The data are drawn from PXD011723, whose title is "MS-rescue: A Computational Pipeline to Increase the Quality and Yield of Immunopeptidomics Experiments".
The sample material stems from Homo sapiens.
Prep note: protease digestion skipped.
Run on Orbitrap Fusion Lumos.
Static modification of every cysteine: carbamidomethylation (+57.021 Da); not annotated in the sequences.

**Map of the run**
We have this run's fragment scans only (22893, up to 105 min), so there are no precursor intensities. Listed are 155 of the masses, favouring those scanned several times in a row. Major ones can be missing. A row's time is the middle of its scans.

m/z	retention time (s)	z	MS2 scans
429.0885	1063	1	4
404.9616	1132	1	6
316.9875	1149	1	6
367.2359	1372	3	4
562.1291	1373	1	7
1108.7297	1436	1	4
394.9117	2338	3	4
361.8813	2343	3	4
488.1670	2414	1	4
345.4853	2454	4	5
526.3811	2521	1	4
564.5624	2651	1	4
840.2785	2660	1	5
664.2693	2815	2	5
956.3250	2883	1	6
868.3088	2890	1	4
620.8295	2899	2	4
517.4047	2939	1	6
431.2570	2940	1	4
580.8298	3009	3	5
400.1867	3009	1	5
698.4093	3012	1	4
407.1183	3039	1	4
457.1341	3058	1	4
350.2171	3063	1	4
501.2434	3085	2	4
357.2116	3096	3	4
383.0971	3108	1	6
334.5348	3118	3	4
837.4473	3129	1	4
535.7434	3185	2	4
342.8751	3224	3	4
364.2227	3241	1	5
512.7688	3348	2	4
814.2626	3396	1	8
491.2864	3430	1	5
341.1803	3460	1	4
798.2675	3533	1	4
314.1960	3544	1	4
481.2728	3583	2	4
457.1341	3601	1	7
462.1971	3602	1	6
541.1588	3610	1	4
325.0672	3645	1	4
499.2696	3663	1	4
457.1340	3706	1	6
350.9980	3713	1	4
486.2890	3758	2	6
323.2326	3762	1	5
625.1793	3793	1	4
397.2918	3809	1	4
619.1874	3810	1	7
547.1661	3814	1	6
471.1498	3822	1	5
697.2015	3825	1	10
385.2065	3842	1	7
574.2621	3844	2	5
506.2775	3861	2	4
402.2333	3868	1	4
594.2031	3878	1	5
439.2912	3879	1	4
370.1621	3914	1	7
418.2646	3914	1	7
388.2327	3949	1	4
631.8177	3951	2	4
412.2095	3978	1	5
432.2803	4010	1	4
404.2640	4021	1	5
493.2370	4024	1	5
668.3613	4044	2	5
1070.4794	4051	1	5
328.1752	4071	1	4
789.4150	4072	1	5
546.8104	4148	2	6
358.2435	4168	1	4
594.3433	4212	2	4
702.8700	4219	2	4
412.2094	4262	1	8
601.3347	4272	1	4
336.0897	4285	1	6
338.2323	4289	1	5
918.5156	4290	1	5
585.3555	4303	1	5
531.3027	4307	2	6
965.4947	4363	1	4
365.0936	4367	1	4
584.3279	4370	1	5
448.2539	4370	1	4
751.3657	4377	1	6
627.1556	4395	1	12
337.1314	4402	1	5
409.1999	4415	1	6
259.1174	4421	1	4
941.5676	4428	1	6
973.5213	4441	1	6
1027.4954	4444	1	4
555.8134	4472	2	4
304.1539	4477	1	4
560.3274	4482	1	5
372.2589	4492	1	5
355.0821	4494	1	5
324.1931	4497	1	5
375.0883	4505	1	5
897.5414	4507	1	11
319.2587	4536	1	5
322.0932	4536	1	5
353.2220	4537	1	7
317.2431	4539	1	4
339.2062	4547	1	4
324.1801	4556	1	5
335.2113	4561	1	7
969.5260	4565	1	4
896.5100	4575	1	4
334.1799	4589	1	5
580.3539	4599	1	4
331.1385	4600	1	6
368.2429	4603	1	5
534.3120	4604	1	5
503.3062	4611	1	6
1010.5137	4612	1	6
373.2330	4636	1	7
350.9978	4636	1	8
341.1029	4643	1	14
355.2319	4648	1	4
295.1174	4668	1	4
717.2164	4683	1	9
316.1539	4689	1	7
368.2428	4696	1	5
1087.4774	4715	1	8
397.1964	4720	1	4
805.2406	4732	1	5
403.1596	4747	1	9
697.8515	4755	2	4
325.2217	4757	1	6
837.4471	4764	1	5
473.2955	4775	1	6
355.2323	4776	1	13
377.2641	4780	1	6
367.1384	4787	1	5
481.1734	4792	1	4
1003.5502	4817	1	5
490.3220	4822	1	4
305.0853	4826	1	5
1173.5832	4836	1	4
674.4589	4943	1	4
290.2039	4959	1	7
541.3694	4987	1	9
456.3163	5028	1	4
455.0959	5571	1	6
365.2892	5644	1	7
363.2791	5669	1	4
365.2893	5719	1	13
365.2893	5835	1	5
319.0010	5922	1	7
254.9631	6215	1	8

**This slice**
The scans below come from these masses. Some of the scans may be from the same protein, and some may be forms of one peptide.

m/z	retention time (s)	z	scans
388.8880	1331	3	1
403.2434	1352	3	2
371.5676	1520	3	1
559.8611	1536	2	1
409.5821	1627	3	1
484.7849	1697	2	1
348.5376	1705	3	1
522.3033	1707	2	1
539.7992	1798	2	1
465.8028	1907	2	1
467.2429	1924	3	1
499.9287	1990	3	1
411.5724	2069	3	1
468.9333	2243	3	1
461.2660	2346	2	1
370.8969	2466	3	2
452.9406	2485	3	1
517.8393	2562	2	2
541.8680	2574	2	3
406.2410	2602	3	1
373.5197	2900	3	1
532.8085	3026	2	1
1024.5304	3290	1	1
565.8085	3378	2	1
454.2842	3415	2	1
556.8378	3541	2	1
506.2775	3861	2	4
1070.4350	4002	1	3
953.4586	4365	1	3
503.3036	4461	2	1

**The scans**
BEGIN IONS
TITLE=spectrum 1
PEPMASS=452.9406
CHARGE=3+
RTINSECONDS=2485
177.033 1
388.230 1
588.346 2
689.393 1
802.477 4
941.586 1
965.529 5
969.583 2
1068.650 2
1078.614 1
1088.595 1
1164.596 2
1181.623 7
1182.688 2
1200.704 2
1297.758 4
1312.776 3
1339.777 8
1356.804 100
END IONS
Explained peaks:
388.230	y3 +VNR
588.346	y5 +SI
689.393	y6 +T
802.477	y7 +L
1200.704	y10 +LRE
969.583	b8
1068.650	b9 +V
1182.688	b10 +N
941.586	a8
1356.804	precursor
First choice: RLRELTSIVNR, probable
Protein: DNA repair and recombination protein RAD54-like (RAD54L, Q92698)

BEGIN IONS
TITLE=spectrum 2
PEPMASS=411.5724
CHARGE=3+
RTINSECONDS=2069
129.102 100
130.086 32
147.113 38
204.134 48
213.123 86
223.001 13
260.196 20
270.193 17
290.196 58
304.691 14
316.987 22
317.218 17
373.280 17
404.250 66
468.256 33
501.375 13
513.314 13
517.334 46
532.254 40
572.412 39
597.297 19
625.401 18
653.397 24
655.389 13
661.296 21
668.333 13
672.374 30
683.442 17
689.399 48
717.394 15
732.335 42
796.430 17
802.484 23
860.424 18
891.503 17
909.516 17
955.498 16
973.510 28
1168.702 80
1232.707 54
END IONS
Explained peaks:
147.113	y1 +K
260.196	y2 +L
373.280	y3 +I
501.375	y4 +K
572.412	y5 +A
270.193	b2 +RL
532.254	b4 +M(ox)D
661.296	b5 +E
732.335	b6 +A
860.424	b7 +K
973.510	b8 +I
129.102	y1-18
130.086	y1-17
683.442	y6-18
468.256	b4-64
597.297	b5-64
668.333	b6-64
796.430	b7-64
909.516	b8-64
955.498	b8-18
1232.707	precursor
First choice: RLM(ox)DEAKILK, confident
Protein: Lymphokine-activated killer T-cell-originated protein kinase (PBK, Q96KB5)
Likely co-fragmented peptide: KM(ox)KEALLSIGK (3+, m/z 411.91): y2 204.134, y3 317.218, y4 404.250, y5 517.334, b6 717.394

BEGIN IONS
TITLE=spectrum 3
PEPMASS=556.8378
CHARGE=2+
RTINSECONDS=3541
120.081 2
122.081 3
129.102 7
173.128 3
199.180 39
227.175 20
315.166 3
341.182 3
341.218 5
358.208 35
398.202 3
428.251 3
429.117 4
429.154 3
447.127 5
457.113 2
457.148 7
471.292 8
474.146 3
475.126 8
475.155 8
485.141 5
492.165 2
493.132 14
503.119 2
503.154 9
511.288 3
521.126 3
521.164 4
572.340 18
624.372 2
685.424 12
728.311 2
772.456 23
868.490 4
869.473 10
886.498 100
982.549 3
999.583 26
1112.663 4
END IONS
Explained peaks:
358.208	y3 +PNK
471.292	y4 +L
572.340	y5 +T
685.424	y6 +L
772.456	y7 +S
886.498	y8 +N
999.583	y9 +L
227.175	b2 +IL
341.218	b3 +N
428.251	b4 +S
129.102	y1-18
341.182	y3-17
868.490	y8-18
869.473	y8-17
982.549	y9-17
624.372	b6-18
199.180	a2
1112.663	precursor
315.166	LNS internal
First choice: ILNSLTLPNK, confident
Protein: Rapamycin-insensitive companion of mTOR (RICTOR, Q6R327)

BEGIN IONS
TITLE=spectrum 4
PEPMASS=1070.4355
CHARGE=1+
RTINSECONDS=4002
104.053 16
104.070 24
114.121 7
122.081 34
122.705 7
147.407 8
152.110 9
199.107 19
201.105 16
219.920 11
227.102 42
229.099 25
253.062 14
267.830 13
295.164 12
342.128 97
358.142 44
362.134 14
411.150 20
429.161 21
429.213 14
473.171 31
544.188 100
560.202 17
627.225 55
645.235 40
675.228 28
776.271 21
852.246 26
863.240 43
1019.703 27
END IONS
Explained peaks:
295.164	y2 +YL
229.099	b2 +MP
358.142	b3 +E
473.171	b4 +D
560.202	b5 +S
675.228	b6 +D
776.271	b7 +T
201.105	a2
342.128	PED internal
429.161	PEDS internal
544.188	PEDSD internal
645.235	PEDSDT internal
104.053	imm(M)
First choice: MPEDSDTYL, confident
Protein: Spliceosome RNA helicase DDX39B (DDX39B, Q13838) (or a close relative)

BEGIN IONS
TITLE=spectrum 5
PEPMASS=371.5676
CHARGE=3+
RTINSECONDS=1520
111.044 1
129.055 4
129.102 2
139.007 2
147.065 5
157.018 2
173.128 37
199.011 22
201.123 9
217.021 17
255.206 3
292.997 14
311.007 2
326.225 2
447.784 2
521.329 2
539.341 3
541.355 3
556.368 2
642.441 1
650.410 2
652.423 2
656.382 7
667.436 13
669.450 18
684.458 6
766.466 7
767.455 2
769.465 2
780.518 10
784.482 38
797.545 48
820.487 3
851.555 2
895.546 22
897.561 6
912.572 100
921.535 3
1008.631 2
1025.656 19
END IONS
Explained peaks:
684.458	y5
797.545	y6 +L
912.572	y7 +D
1025.656	y8 +I
201.123	b2 +SI
129.102	y1-18
667.436	y5-17
780.518	y6-17
895.546	y7-17
447.784	y7-18^2+
1008.631	y8-17
173.128	a2
First choice: SIDLPRRKK, confident
Protein: Ubiquitin carboxyl-terminal hydrolase 37 (USP37, Q86T82)

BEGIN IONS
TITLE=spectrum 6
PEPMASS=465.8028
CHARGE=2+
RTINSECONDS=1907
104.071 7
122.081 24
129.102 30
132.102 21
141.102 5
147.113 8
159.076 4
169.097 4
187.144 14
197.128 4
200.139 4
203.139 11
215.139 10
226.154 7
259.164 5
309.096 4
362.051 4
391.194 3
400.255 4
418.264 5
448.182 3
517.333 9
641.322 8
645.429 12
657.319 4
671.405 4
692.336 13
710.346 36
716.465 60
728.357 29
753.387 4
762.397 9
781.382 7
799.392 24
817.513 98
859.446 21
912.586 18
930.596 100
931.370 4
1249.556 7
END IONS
Explained peaks:
147.113	y1 +K
418.264	y4 +GTL
517.333	y5 +V
645.429	y6 +K
716.465	y7 +A
817.513	y8 +T
215.139	b2 +IT
671.405	b7
129.102	y1-18
400.255	y4-18
197.128	b2-18
187.144	a2
930.596	precursor
First choice: ITAKVGTLK, probable
Protein: Mis18-binding protein 1 (MIS18BP1, Q6P0N0)

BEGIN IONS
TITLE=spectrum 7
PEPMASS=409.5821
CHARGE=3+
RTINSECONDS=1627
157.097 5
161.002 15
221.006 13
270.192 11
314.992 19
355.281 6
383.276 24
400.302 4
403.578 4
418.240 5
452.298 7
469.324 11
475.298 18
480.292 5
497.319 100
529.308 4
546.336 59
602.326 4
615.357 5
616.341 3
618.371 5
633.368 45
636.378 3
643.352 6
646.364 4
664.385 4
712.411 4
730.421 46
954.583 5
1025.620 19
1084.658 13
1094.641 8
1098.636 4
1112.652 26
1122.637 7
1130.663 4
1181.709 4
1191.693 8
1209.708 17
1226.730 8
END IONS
Explained peaks:
475.298	y4
546.336	y5 +A
633.368	y6 +S
730.421	y7 +P
270.192	b2 +RL
383.276	b3 +L
497.319	b4 +N
529.308	y5-17
615.357	y6-18
616.341	y6-17
712.411	y7-18
480.292	b4-17
418.240	b8-18^2+
355.281	a3
469.324	a4
403.578	precursor-18^3+
1226.730	precursor
First choice: RLLNPSATRAK, confident
Protein: Ribosome biogenesis protein NOP53 (NOP53, Q9NZM5)

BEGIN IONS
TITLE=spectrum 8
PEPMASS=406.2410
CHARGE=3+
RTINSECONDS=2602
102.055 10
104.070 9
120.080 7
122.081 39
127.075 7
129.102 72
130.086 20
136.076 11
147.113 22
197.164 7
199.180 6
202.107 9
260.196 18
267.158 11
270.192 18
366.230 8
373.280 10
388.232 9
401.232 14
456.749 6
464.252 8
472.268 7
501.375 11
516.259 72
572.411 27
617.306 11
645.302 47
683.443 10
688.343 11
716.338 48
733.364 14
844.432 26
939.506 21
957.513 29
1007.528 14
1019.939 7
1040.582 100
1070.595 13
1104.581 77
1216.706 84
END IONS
Relative to scan 2, the neutral mass is about 15.99 Da lighter. Shared peaks include scan 2's b2, y1, y2, y3, y4 and y5. Shifted by that mass: scan 2's b4 to 516.259, b5 to 645.302, b6 to 716.338, b7 to 844.432, b8 to 957.513.
Explained peaks:
147.113	y1 +K
260.196	y2 +L
373.280	y3 +I
501.375	y4 +K
572.411	y5 +A
270.192	b2 +RL
401.232	b3 +M
516.259	b4 +D
645.302	b5 +E
716.338	b6 +A
844.432	b7 +K
957.513	b8 +I
1070.595	b9 +L
129.102	y1-18
130.086	y1-17
683.443	y6-18
939.506	b8-18
617.306	a5
688.343	a6
1216.706	precursor
102.055	imm(E)
First choice: RLMDEAKILK, confident
Protein: Lymphokine-activated killer T-cell-originated protein kinase (PBK, Q96KB5)

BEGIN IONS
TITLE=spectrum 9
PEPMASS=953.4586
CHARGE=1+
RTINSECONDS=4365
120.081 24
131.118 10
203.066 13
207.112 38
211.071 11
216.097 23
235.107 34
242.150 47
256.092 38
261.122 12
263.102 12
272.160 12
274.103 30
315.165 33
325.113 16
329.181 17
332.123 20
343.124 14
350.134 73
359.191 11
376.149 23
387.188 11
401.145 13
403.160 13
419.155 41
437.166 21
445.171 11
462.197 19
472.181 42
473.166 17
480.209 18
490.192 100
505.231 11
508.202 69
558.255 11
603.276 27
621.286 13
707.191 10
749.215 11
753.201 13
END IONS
Explained peaks:
235.107	b2 +SF
350.134	b3 +D
437.166	b4 +S
508.202	b5 +A
621.286	b6 +L
315.165	y3-18
419.155	b4-18
490.192	b5-18
603.276	b6-18
207.112	a2
480.209	a5
203.066	DS internal
216.097	QS internal
242.150	LQ internal
256.092	DSA-18 internal
263.102	FD internal
272.160	SAL internal
274.103	DSA internal
329.181	LQS internal
387.188	DSAL internal
120.081	imm(F)
First choice: SFDSALQSV, confident
Protein: E3 SUMO-protein ligase RanBP2 (RANBP2, P49792)

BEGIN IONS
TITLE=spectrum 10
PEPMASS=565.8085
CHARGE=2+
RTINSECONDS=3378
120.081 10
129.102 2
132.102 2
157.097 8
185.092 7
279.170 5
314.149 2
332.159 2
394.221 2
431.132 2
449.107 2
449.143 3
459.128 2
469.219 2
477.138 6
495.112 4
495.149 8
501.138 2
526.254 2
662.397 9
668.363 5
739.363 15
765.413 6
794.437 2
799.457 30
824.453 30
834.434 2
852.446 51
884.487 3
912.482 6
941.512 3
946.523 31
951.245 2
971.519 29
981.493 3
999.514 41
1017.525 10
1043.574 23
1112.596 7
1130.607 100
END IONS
Explained peaks:
132.102	y1 +L
279.170	y2 +F
662.397	y5 +RNL
799.457	y6 +H
946.523	y7 +F
1043.574	y8 +P
185.092	b2 +SP
332.159	b3 +F
469.219	b4 +H
739.363	b6 +RN
852.446	b7 +L
999.514	b8 +F
314.149	b3-18
834.434	b7-18
157.097	a2
824.453	a7
971.519	a8
1130.607	precursor
765.413	PFHRNL internal
120.081	imm(F)
First choice: SPFHRNLFL, confident
Protein: Cytoplasmic dynein 2 intermediate chain 2 (DYNC2I2, Q96EX3)

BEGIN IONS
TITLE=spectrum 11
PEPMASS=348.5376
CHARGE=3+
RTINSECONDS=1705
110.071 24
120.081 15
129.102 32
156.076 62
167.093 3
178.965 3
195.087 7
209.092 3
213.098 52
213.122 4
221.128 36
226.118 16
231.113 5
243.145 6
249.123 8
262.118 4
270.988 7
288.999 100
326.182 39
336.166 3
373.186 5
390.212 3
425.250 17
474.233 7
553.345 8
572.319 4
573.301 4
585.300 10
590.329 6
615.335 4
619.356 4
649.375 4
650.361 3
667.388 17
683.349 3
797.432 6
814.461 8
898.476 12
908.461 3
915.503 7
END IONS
Explained peaks:
156.076	y1 +H
213.098	y2 +G
326.182	y3 +L
425.250	y4 +V
553.345	y5 +K
667.388	y6 +N
814.461	y7 +F
915.503	y8 +T
619.356	b5
195.087	y2-18
650.361	y6-17
797.432	y7-17
898.476	y8-17
213.122	b2-17
474.233	b4-17
221.128	TF-28 internal
231.113	TF-18 internal
243.145	NK internal
249.123	TF internal
262.118	FN internal
390.212	FNK internal
110.071	imm(H)
120.081	imm(F)
First choice: KTFNKVLGH, confident
Protein: Ganglioside-induced differentiation-associated protein 1 (GDAP1, Q8TB36)

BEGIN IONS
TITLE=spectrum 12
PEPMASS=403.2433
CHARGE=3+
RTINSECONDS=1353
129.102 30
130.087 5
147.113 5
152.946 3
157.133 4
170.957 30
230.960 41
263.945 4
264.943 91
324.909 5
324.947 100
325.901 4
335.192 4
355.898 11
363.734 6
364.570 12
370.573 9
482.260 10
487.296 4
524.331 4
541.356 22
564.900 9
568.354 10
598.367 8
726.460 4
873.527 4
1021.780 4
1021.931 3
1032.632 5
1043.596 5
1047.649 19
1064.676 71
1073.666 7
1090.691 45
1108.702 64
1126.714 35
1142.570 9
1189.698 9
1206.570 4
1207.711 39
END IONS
Explained peaks:
147.113	y1 +K
335.192	y3 +ST
482.260	y4 +F
598.367	b5
726.460	b6 +K
363.734	b6^2+
873.527	b7 +F
129.102	y1-18
130.087	y1-17
1043.596	b9-18
157.133	a2
1207.711	precursor
First choice: ALREKKFSTK, probable
Protein: Tyrosine-protein kinase CSK (CSK, P41240)

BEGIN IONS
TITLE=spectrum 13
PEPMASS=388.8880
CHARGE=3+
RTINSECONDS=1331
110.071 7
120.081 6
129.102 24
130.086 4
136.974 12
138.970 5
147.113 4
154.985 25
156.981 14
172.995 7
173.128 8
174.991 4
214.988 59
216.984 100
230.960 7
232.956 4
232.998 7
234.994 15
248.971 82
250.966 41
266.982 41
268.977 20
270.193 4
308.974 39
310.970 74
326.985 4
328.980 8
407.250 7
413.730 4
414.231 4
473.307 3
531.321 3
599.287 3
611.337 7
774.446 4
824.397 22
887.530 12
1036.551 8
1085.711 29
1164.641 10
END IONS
Explained peaks:
147.113	y1 +K
270.193	b2 +RL
407.250	b3 +H
611.337	b5 +FG
129.102	y1-18
130.086	y1-17
110.071	imm(H)
120.081	imm(F)
First choice: RLHFGHNRK, probable
Protein: Electrogenic aspartate/glutamate antiporter SLC25A12, mitochondrial (SLC25A12, O75746)

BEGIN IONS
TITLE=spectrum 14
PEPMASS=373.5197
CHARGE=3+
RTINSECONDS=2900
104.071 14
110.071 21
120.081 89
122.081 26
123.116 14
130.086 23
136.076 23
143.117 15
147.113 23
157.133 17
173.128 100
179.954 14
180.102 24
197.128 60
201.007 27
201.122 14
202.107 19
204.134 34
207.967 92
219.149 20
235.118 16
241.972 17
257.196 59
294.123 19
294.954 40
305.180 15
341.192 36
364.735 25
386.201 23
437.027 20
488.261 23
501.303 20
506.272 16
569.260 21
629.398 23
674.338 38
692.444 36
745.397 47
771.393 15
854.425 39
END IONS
Explained peaks:
147.113	y1 +K
204.134	y2 +G
341.192	y3 +H
488.261	y4 +F
674.338	y5 +W
771.393	y6 +P
386.201	y6^2+
201.122	b2 +SL
130.086	y1-17
854.425	y7-64
173.128	a2
110.071	imm(H)
120.081	imm(F)
First choice: SLM(ox)PWFHGK, confident
Protein: Tyrosine-protein kinase CSK (CSK, P41240) (or a close relative)

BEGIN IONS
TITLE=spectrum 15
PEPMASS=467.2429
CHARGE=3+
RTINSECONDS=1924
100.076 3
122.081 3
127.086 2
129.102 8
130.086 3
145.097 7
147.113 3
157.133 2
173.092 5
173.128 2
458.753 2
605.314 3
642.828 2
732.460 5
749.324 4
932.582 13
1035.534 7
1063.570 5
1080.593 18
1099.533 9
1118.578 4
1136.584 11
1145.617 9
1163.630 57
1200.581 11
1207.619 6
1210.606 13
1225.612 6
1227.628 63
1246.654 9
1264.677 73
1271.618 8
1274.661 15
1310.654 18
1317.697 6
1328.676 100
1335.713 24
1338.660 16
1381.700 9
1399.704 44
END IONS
Explained peaks:
147.113	y1 +K
1080.593	y8
1227.628	y9 +M(ox)
1328.676	y10 +T
173.092	b2 +AT
129.102	y1-18
130.086	y1-17
458.753	y7-17^2+
1063.570	y8-17
1163.630	y9-64
1210.606	y9-17
605.314	y9-18^2+
1264.677	y10-64
1310.654	y10-18
145.097	a2
1399.704	precursor
First choice: ATM(ox)FPRREFTK, probable
Protein: UBX domain-containing protein 4 (UBXN4, Q92575)

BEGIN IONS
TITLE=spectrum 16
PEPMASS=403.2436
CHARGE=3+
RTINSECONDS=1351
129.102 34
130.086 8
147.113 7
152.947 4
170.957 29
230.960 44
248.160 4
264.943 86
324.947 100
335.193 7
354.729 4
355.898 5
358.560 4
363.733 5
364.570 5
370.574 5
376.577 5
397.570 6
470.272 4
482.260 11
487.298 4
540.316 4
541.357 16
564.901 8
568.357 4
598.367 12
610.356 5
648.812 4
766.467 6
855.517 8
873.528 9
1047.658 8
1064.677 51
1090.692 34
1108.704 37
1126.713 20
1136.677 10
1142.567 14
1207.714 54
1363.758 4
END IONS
The same precursor as scan 12 and at about the same time. Shared peaks include that scan's b5, b6^2+, b7, y1, y3 and y4.
Explained peaks:
147.113	y1 +K
248.160	y2 +T
335.193	y3 +S
482.260	y4 +F
610.356	y5 +K
1136.677	y9
470.272	b4
598.367	b5 +K
363.733	b6^2+ +K
873.528	b7 +F
129.102	y1-18
130.086	y1-17
354.729	b6-18^2+
855.517	b7-18
397.570	precursor-17^3+
1207.714	precursor
First choice: ALREKKFSTK, probable
Protein: Tyrosine-protein kinase CSK (CSK, P41240)

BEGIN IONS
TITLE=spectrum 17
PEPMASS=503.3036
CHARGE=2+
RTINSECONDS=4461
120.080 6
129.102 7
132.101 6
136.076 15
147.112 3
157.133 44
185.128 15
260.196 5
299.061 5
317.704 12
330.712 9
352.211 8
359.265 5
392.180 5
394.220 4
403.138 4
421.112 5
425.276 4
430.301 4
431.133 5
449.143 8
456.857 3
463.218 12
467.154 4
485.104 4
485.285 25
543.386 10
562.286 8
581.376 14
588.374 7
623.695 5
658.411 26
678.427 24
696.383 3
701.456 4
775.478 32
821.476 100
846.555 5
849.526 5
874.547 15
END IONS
Explained peaks:
147.112	y1 +K
260.196	y2 +L
359.265	y3 +V
430.301	y4 +A
543.386	y5 +L
658.411	y6 +D
821.476	y7 +Y
185.128	b2 +AL
463.218	b4 +YD
129.102	y1-18
157.133	a2
392.180	LYD internal
136.076	imm(Y)
First choice: ALYDLAVLK, confident
Protein: Nuclear factor related to kappa-B-binding protein (NFRKB, Q6P4R8)

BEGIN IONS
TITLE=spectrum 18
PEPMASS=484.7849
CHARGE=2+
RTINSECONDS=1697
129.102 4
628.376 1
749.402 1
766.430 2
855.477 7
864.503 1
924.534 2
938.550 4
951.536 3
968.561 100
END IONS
Explained peaks:
855.477	y8
766.430	b7
749.402	b7-17
968.561	precursor
First choice: LRGDPARAL, probable
Protein: Transmembrane protein 102 (TMEM102, Q8N9M5)

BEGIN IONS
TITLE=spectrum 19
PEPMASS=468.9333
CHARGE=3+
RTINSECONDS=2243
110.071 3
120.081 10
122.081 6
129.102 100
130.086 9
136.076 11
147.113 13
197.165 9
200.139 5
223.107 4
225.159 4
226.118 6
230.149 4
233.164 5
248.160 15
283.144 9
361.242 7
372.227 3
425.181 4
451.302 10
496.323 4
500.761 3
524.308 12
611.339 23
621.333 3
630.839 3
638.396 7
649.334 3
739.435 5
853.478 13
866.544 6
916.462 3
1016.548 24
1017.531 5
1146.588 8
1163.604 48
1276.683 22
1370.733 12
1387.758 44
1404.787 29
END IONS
Explained peaks:
147.113	y1 +K
248.160	y2 +T
361.242	y3 +L
524.308	y4 +Y
611.339	y5 +S
739.435	y6 +K
853.478	y7 +N
1016.548	y8 +Y
1163.604	y9 +F
1276.683	y10 +I
129.102	y1-18
130.086	y1-17
230.149	y2-18
1146.588	y9-17
225.159	b2-17
372.227	b3-17
649.334	b5-17
621.333	b10-17^2+
1404.787	precursor
425.181	FYN internal
120.081	imm(F)
136.076	imm(Y)
First choice: KIFYNKSYLTK, confident
Protein: Zinc finger protein 33A (ZNF33A, Q06730) (or a close relative)

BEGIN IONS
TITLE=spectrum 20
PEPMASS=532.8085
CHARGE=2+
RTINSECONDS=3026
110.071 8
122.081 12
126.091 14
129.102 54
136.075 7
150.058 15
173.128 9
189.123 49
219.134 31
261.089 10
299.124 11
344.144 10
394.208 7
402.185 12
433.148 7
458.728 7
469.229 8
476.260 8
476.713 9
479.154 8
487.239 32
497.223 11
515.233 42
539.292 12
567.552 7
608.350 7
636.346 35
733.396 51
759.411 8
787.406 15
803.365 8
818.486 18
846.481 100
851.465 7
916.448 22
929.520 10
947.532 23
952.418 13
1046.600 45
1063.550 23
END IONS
Explained peaks:
219.134	y2 +TV
539.292	b5
636.346	b6 +P
733.396	b7 +P
846.481	b8 +L
947.532	b9 +T
929.520	b9-18
608.350	a6
818.486	a8
First choice: SPRTPPPLTV, confident
Protein: RB1-inducible coiled-coil protein 1 (RB1CC1, Q8TDY2)

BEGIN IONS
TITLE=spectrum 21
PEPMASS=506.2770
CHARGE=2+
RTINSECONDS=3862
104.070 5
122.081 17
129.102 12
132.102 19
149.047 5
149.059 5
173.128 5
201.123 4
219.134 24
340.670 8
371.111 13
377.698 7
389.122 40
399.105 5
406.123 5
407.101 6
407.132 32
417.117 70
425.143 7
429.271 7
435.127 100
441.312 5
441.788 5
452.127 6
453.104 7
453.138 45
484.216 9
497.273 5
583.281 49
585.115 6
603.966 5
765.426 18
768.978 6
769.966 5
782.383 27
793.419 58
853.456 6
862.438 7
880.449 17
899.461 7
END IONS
Explained peaks:
132.102	y1 +L
219.134	y2 +S
429.271	y4 +PL
484.216	b4
583.281	b5 +V
340.670	b6^2+ +P
793.419	b7 +L
880.449	b8 +S
201.123	y2-18
862.438	b8-18
765.426	a7
497.273	precursor-18^2+
First choice: RPDDVPLSL, probable
Protein: Leucine-rich repeat and WD repeat-containing protein 1 (LRWD1, Q9UFC0)

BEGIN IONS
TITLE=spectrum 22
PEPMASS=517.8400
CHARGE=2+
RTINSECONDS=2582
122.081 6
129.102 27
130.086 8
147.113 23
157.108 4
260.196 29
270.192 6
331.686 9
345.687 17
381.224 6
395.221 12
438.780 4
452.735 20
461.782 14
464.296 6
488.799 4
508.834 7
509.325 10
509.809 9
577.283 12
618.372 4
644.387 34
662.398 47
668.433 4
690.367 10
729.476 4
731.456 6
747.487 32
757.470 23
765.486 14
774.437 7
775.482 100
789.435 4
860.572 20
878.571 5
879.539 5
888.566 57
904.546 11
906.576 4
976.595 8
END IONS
Explained peaks:
147.113	y1 +K
260.196	y2 +L
668.433	y6
765.486	y7 +P
878.571	y8 +L
270.192	b2 +RL
464.296	b4 +PP
662.398	b6 +PT
775.482	b7 +I
888.566	b8 +L
129.102	y1-18
130.086	y1-17
644.387	b6-18
757.470	b7-18
747.487	a7
860.572	a8
508.834	precursor-18^2+
509.325	precursor-17^2+
First choice: RLPPPTILK, confident
Protein: DNA-directed RNA polymerase III subunit RPC1 (POLR3A, O14802)

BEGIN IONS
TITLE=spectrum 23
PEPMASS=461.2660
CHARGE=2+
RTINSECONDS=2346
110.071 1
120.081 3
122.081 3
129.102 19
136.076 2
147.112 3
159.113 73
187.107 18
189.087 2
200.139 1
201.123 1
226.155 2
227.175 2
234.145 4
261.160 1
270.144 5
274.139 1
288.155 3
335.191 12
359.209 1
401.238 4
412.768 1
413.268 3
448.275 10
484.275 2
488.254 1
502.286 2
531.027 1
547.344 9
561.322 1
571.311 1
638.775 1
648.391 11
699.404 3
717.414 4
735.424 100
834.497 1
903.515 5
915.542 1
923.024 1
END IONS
Explained peaks:
147.112	y1 +K
234.145	y2 +S
335.191	y3 +T
448.275	y4 +L
547.344	y5 +V
648.391	y6 +T
735.424	y7 +S
834.497	y8 +V
187.107	b2 +SV
274.139	b3 +S
129.102	y1-18
717.414	y7-18
359.209	y7-18^2+
159.113	a2
189.087	ST internal
201.123	TV internal
270.144	VST-18 internal
288.155	VST internal
401.238	STVL internal
First choice: SVSTVLTSK, confident
Protein: Hemoglobin subunit alpha (HBA1, P69905) (or a close relative)

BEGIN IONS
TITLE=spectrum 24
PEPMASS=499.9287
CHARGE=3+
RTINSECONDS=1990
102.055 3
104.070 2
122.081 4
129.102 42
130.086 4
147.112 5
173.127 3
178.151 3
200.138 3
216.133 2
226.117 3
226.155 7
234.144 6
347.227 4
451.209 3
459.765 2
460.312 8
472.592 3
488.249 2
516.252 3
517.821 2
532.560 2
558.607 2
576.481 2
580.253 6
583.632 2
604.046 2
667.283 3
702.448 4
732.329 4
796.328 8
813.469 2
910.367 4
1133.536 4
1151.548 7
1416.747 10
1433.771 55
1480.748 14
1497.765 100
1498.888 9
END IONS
Explained peaks:
147.112	y1 +K
234.144	y2 +S
347.227	y3 +L
460.312	y4 +I
702.448	y6 +NK
459.765	y8^2+ +SE
451.209	b3 +RM(ox)F
580.253	b4 +E
667.283	b5 +S
796.328	b6 +E
910.367	b7 +N
1151.548	b9 +KI
129.102	y1-18
130.086	y1-17
216.133	y2-18
516.252	b4-64
732.329	b6-64
1133.536	b9-18
1497.765	precursor
102.055	imm(E)
First choice: RM(ox)FESENKILSK, confident
Protein: tRNA (guanosine(18)-2'-O)-methyltransferase TARBP1 (TARBP1, Q13395)

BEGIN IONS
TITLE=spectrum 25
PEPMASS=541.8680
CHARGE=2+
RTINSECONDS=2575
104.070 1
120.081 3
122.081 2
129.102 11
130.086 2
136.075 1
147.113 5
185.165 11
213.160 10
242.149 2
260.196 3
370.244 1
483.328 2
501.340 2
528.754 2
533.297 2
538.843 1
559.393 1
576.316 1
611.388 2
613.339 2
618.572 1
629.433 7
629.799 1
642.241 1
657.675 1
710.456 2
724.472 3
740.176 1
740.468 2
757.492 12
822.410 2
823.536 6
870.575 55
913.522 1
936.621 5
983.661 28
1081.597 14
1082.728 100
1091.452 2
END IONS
Explained peaks:
147.113	y1 +K
260.196	y2 +L
501.340	y4 +QI
629.433	y5 +K
757.492	y6 +Q
870.575	y7 +L
983.661	y8 +L
213.160	b2 +VL
710.456	b6
823.536	b7 +I
936.621	b8 +L
129.102	y1-18
130.086	y1-17
483.328	y4-18
740.468	y6-17
185.165	a2
1082.728	precursor
242.149	LQ internal
370.244	LQK internal
First choice: VLLQKQILK, confident
Protein: Importin-8 (IPO8, O15397)

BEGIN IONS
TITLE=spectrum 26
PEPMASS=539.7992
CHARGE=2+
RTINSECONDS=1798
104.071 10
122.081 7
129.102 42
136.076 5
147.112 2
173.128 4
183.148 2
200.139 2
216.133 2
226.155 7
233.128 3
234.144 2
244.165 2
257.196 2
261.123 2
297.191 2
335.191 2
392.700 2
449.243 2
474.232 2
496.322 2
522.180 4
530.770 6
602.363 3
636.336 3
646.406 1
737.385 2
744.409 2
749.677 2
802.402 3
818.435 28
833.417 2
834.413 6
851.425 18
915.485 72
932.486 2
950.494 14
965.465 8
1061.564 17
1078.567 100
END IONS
Explained peaks:
147.112	y1 +K
234.144	y2 +S
335.191	y3 +T
636.336	y6 +GLM
737.385	y7 +T
851.425	y8 +N
950.494	y9 +V
744.409	b7
932.486	b9 +TS
129.102	y1-18
216.133	y2-18
833.417	y8-18
First choice: KVNTGLMTSK, probable
Protein: CAP-Gly domain-containing linker protein 4 (CLIP4, Q8N3C7)

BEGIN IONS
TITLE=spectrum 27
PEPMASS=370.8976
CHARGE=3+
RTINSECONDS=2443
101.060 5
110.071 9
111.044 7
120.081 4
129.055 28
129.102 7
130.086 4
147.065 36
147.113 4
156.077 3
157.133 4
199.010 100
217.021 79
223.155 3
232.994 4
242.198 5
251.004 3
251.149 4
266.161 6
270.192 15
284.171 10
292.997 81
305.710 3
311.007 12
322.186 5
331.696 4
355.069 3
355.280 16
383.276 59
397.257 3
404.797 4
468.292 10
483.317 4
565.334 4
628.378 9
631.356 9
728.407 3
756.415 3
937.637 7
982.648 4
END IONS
Explained peaks:
147.113	y1 +K
284.171	y2 +H
397.257	y3 +L
468.292	y4 +A
631.356	y5 +Y
728.407	y6 +P
270.192	b2 +RL
383.276	b3 +L
129.102	y1-18
130.086	y1-17
266.161	y2-18
242.198	a2
355.280	a3
322.186	ALH internal
110.071	imm(H)
First choice: RLLPYALHK, confident
Protein: Muskelin (MKLN1, Q9UL63)

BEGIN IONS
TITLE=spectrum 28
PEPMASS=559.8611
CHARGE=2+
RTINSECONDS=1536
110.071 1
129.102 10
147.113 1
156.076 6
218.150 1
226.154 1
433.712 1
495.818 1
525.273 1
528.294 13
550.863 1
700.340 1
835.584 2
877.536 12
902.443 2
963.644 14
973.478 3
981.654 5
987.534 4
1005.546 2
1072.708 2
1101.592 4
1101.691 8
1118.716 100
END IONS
Explained peaks:
156.076	y1 +H
877.536	y7
495.818	y8^2+ +L
835.584	b7
963.644	b8 +Q
1118.716	precursor
110.071	imm(H)
First choice: KLPRKVLQH, confident
Protein: Sperm acrosome-associated protein 9 (SPACA9, Q96E40)

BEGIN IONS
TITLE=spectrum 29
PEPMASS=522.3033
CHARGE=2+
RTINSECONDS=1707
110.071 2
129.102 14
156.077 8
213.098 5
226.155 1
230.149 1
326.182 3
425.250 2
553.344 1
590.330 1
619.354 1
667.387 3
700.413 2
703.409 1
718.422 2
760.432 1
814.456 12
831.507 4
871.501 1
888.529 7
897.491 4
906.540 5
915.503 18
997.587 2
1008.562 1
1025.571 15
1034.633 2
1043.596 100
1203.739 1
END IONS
The same neutral mass as scan 11, at another charge and at about the same time. Recurring here: that scan's y1, y2, y3, y4, y5, y6, y7 and y8.
Explained peaks:
156.077	y1 +H
213.098	y2 +G
326.182	y3 +L
425.250	y4 +V
553.344	y5 +K
667.387	y6 +N
814.456	y7 +F
915.503	y8 +T
230.149	b2 +KT
619.354	b5 +FNK
718.422	b6 +V
831.507	b7 +L
888.529	b8 +G
897.491	y8-18
700.413	b6-18
871.501	b8-17
1043.596	precursor
110.071	imm(H)
First choice: KTFNKVLGH, confident
Protein: Ganglioside-induced differentiation-associated protein 1 (GDAP1, Q8TB36)

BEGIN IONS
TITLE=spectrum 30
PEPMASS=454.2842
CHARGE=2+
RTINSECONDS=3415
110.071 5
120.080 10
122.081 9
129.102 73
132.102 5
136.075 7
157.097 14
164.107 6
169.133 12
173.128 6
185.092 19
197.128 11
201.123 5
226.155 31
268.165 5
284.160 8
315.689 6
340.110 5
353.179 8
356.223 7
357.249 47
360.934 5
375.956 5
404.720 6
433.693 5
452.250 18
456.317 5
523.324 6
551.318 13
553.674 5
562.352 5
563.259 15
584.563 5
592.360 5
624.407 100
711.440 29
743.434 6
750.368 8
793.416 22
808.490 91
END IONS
Explained peaks:
132.102	y1 +L
357.249	y3 +PK
456.317	y4 +V
624.407	y6 +PA
711.440	y7 +S
356.223	y7^2+
808.490	y8 +P
197.128	b2 +VP
284.160	b3 +S
452.250	b5 +PA
551.318	b6 +V
169.133	a2
523.324	a6
157.097	PS-28 internal
185.092	PS internal
226.155	PK internal
268.165	PAV internal
353.179	PSPA internal
First choice: VPSPAVPKL, confident
Protein: Leucine-rich repeat and calponin homology domain-containing protein 1 (LRCH1, Q9Y2L9) (or a close relative)

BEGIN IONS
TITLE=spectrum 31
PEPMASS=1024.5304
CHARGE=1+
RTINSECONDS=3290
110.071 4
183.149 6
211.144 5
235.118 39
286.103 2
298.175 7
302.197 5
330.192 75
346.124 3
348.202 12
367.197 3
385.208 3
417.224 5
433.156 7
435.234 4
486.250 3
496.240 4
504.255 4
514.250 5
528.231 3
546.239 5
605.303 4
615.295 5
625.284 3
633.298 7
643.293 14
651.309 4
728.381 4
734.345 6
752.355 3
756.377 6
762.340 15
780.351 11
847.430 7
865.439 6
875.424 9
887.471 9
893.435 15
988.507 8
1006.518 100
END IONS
Explained peaks:
887.471	y8
235.118	b2 +HP
348.202	b3 +I
435.234	b4 +S
651.309	b6 +SE
780.351	b7 +E
893.435	b8 +L
417.224	b4-18
504.255	b5-18
633.298	b6-18
762.340	b7-18
875.424	b8-18
752.355	a7
865.439	a8
1006.518	precursor-18
183.149	PI-28 internal
211.144	PI internal
298.175	PIS internal
346.124	SEE internal
385.208	PISS internal
433.156	SSEE internal
514.250	PISSE internal
643.293	PISSEE internal
110.071	imm(H)
First choice: HPISSEELL, confident
Protein: Protein C-ets-1 (ETS1, P14921)

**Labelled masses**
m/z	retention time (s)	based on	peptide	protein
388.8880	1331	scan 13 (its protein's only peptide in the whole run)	RLHFGHNRK	SLC25A12 (rests on one peptide)
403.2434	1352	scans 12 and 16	ALREKKFSTK	CSK
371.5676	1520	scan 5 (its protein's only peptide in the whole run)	SIDLPRRKK	USP37 (rests on one peptide)
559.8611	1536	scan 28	KLPRKVLQH	SPACA9
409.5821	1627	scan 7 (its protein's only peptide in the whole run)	RLLNPSATRAK	NOP53 (rests on one peptide)
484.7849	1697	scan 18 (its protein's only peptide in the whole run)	LRGDPARAL	TMEM102 (rests on one peptide)
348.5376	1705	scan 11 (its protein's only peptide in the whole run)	KTFNKVLGH	GDAP1 (rests on one peptide)
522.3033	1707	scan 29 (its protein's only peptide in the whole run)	KTFNKVLGH	GDAP1 (rests on one peptide)
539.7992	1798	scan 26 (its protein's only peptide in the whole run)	KVNTGLMTSK	CLIP4 (rests on one peptide)
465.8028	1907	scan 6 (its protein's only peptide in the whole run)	ITAKVGTLK	MIS18BP1 (rests on one peptide)
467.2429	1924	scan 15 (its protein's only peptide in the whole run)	ATM(ox)FPRREFTK	UBXN4 (rests on one peptide)
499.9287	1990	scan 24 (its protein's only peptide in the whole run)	RM(ox)FESENKILSK	TARBP1 (rests on one peptide)
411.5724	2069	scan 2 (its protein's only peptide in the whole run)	RLM(ox)DEAKILK	PBK (rests on one peptide)
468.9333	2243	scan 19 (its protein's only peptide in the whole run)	KIFYNKSYLTK	ZNF33A (or a close relative) (rests on one peptide)
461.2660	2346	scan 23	SVSTVLTSK	HBA1 (or a close relative)
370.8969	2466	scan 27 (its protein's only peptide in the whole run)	RLLPYALHK	MKLN1 (rests on one peptide)
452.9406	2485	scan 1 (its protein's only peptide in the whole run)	RLRELTSIVNR	RAD54L (rests on one peptide)
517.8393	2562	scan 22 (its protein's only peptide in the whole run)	RLPPPTILK	POLR3A (rests on one peptide)
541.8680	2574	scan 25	VLLQKQILK	IPO8
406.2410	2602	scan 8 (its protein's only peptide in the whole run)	RLMDEAKILK	PBK (rests on one peptide)
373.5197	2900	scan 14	SLM(ox)PWFHGK	CSK (or a close relative)
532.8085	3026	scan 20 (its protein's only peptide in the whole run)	SPRTPPPLTV	RB1CC1 (rests on one peptide)
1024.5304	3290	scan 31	HPISSEELL	ETS1
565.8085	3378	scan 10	SPFHRNLFL	DYNC2I2
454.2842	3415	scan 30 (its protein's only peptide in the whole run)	VPSPAVPKL	LRCH1 (or a close relative) (rests on one peptide)
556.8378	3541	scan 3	ILNSLTLPNK	RICTOR
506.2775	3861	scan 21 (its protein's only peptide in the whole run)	RPDDVPLSL	LRWD1 (rests on one peptide)
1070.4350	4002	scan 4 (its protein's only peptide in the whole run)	MPEDSDTYL	DDX39B (or a close relative) (rests on one peptide)
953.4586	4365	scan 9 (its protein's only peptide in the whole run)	SFDSALQSV	RANBP2 (rests on one peptide)
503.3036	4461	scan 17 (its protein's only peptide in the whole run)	ALYDLAVLK	NFRKB (rests on one peptide)

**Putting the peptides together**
- Scans 12, 14 and 16: 2 peptides of Tyrosine-protein kinase CSK (CSK, P41240). These scans cover residues 78-86 and 357-366 of its 450 residues. 1 of the peptides could also come from a close relative.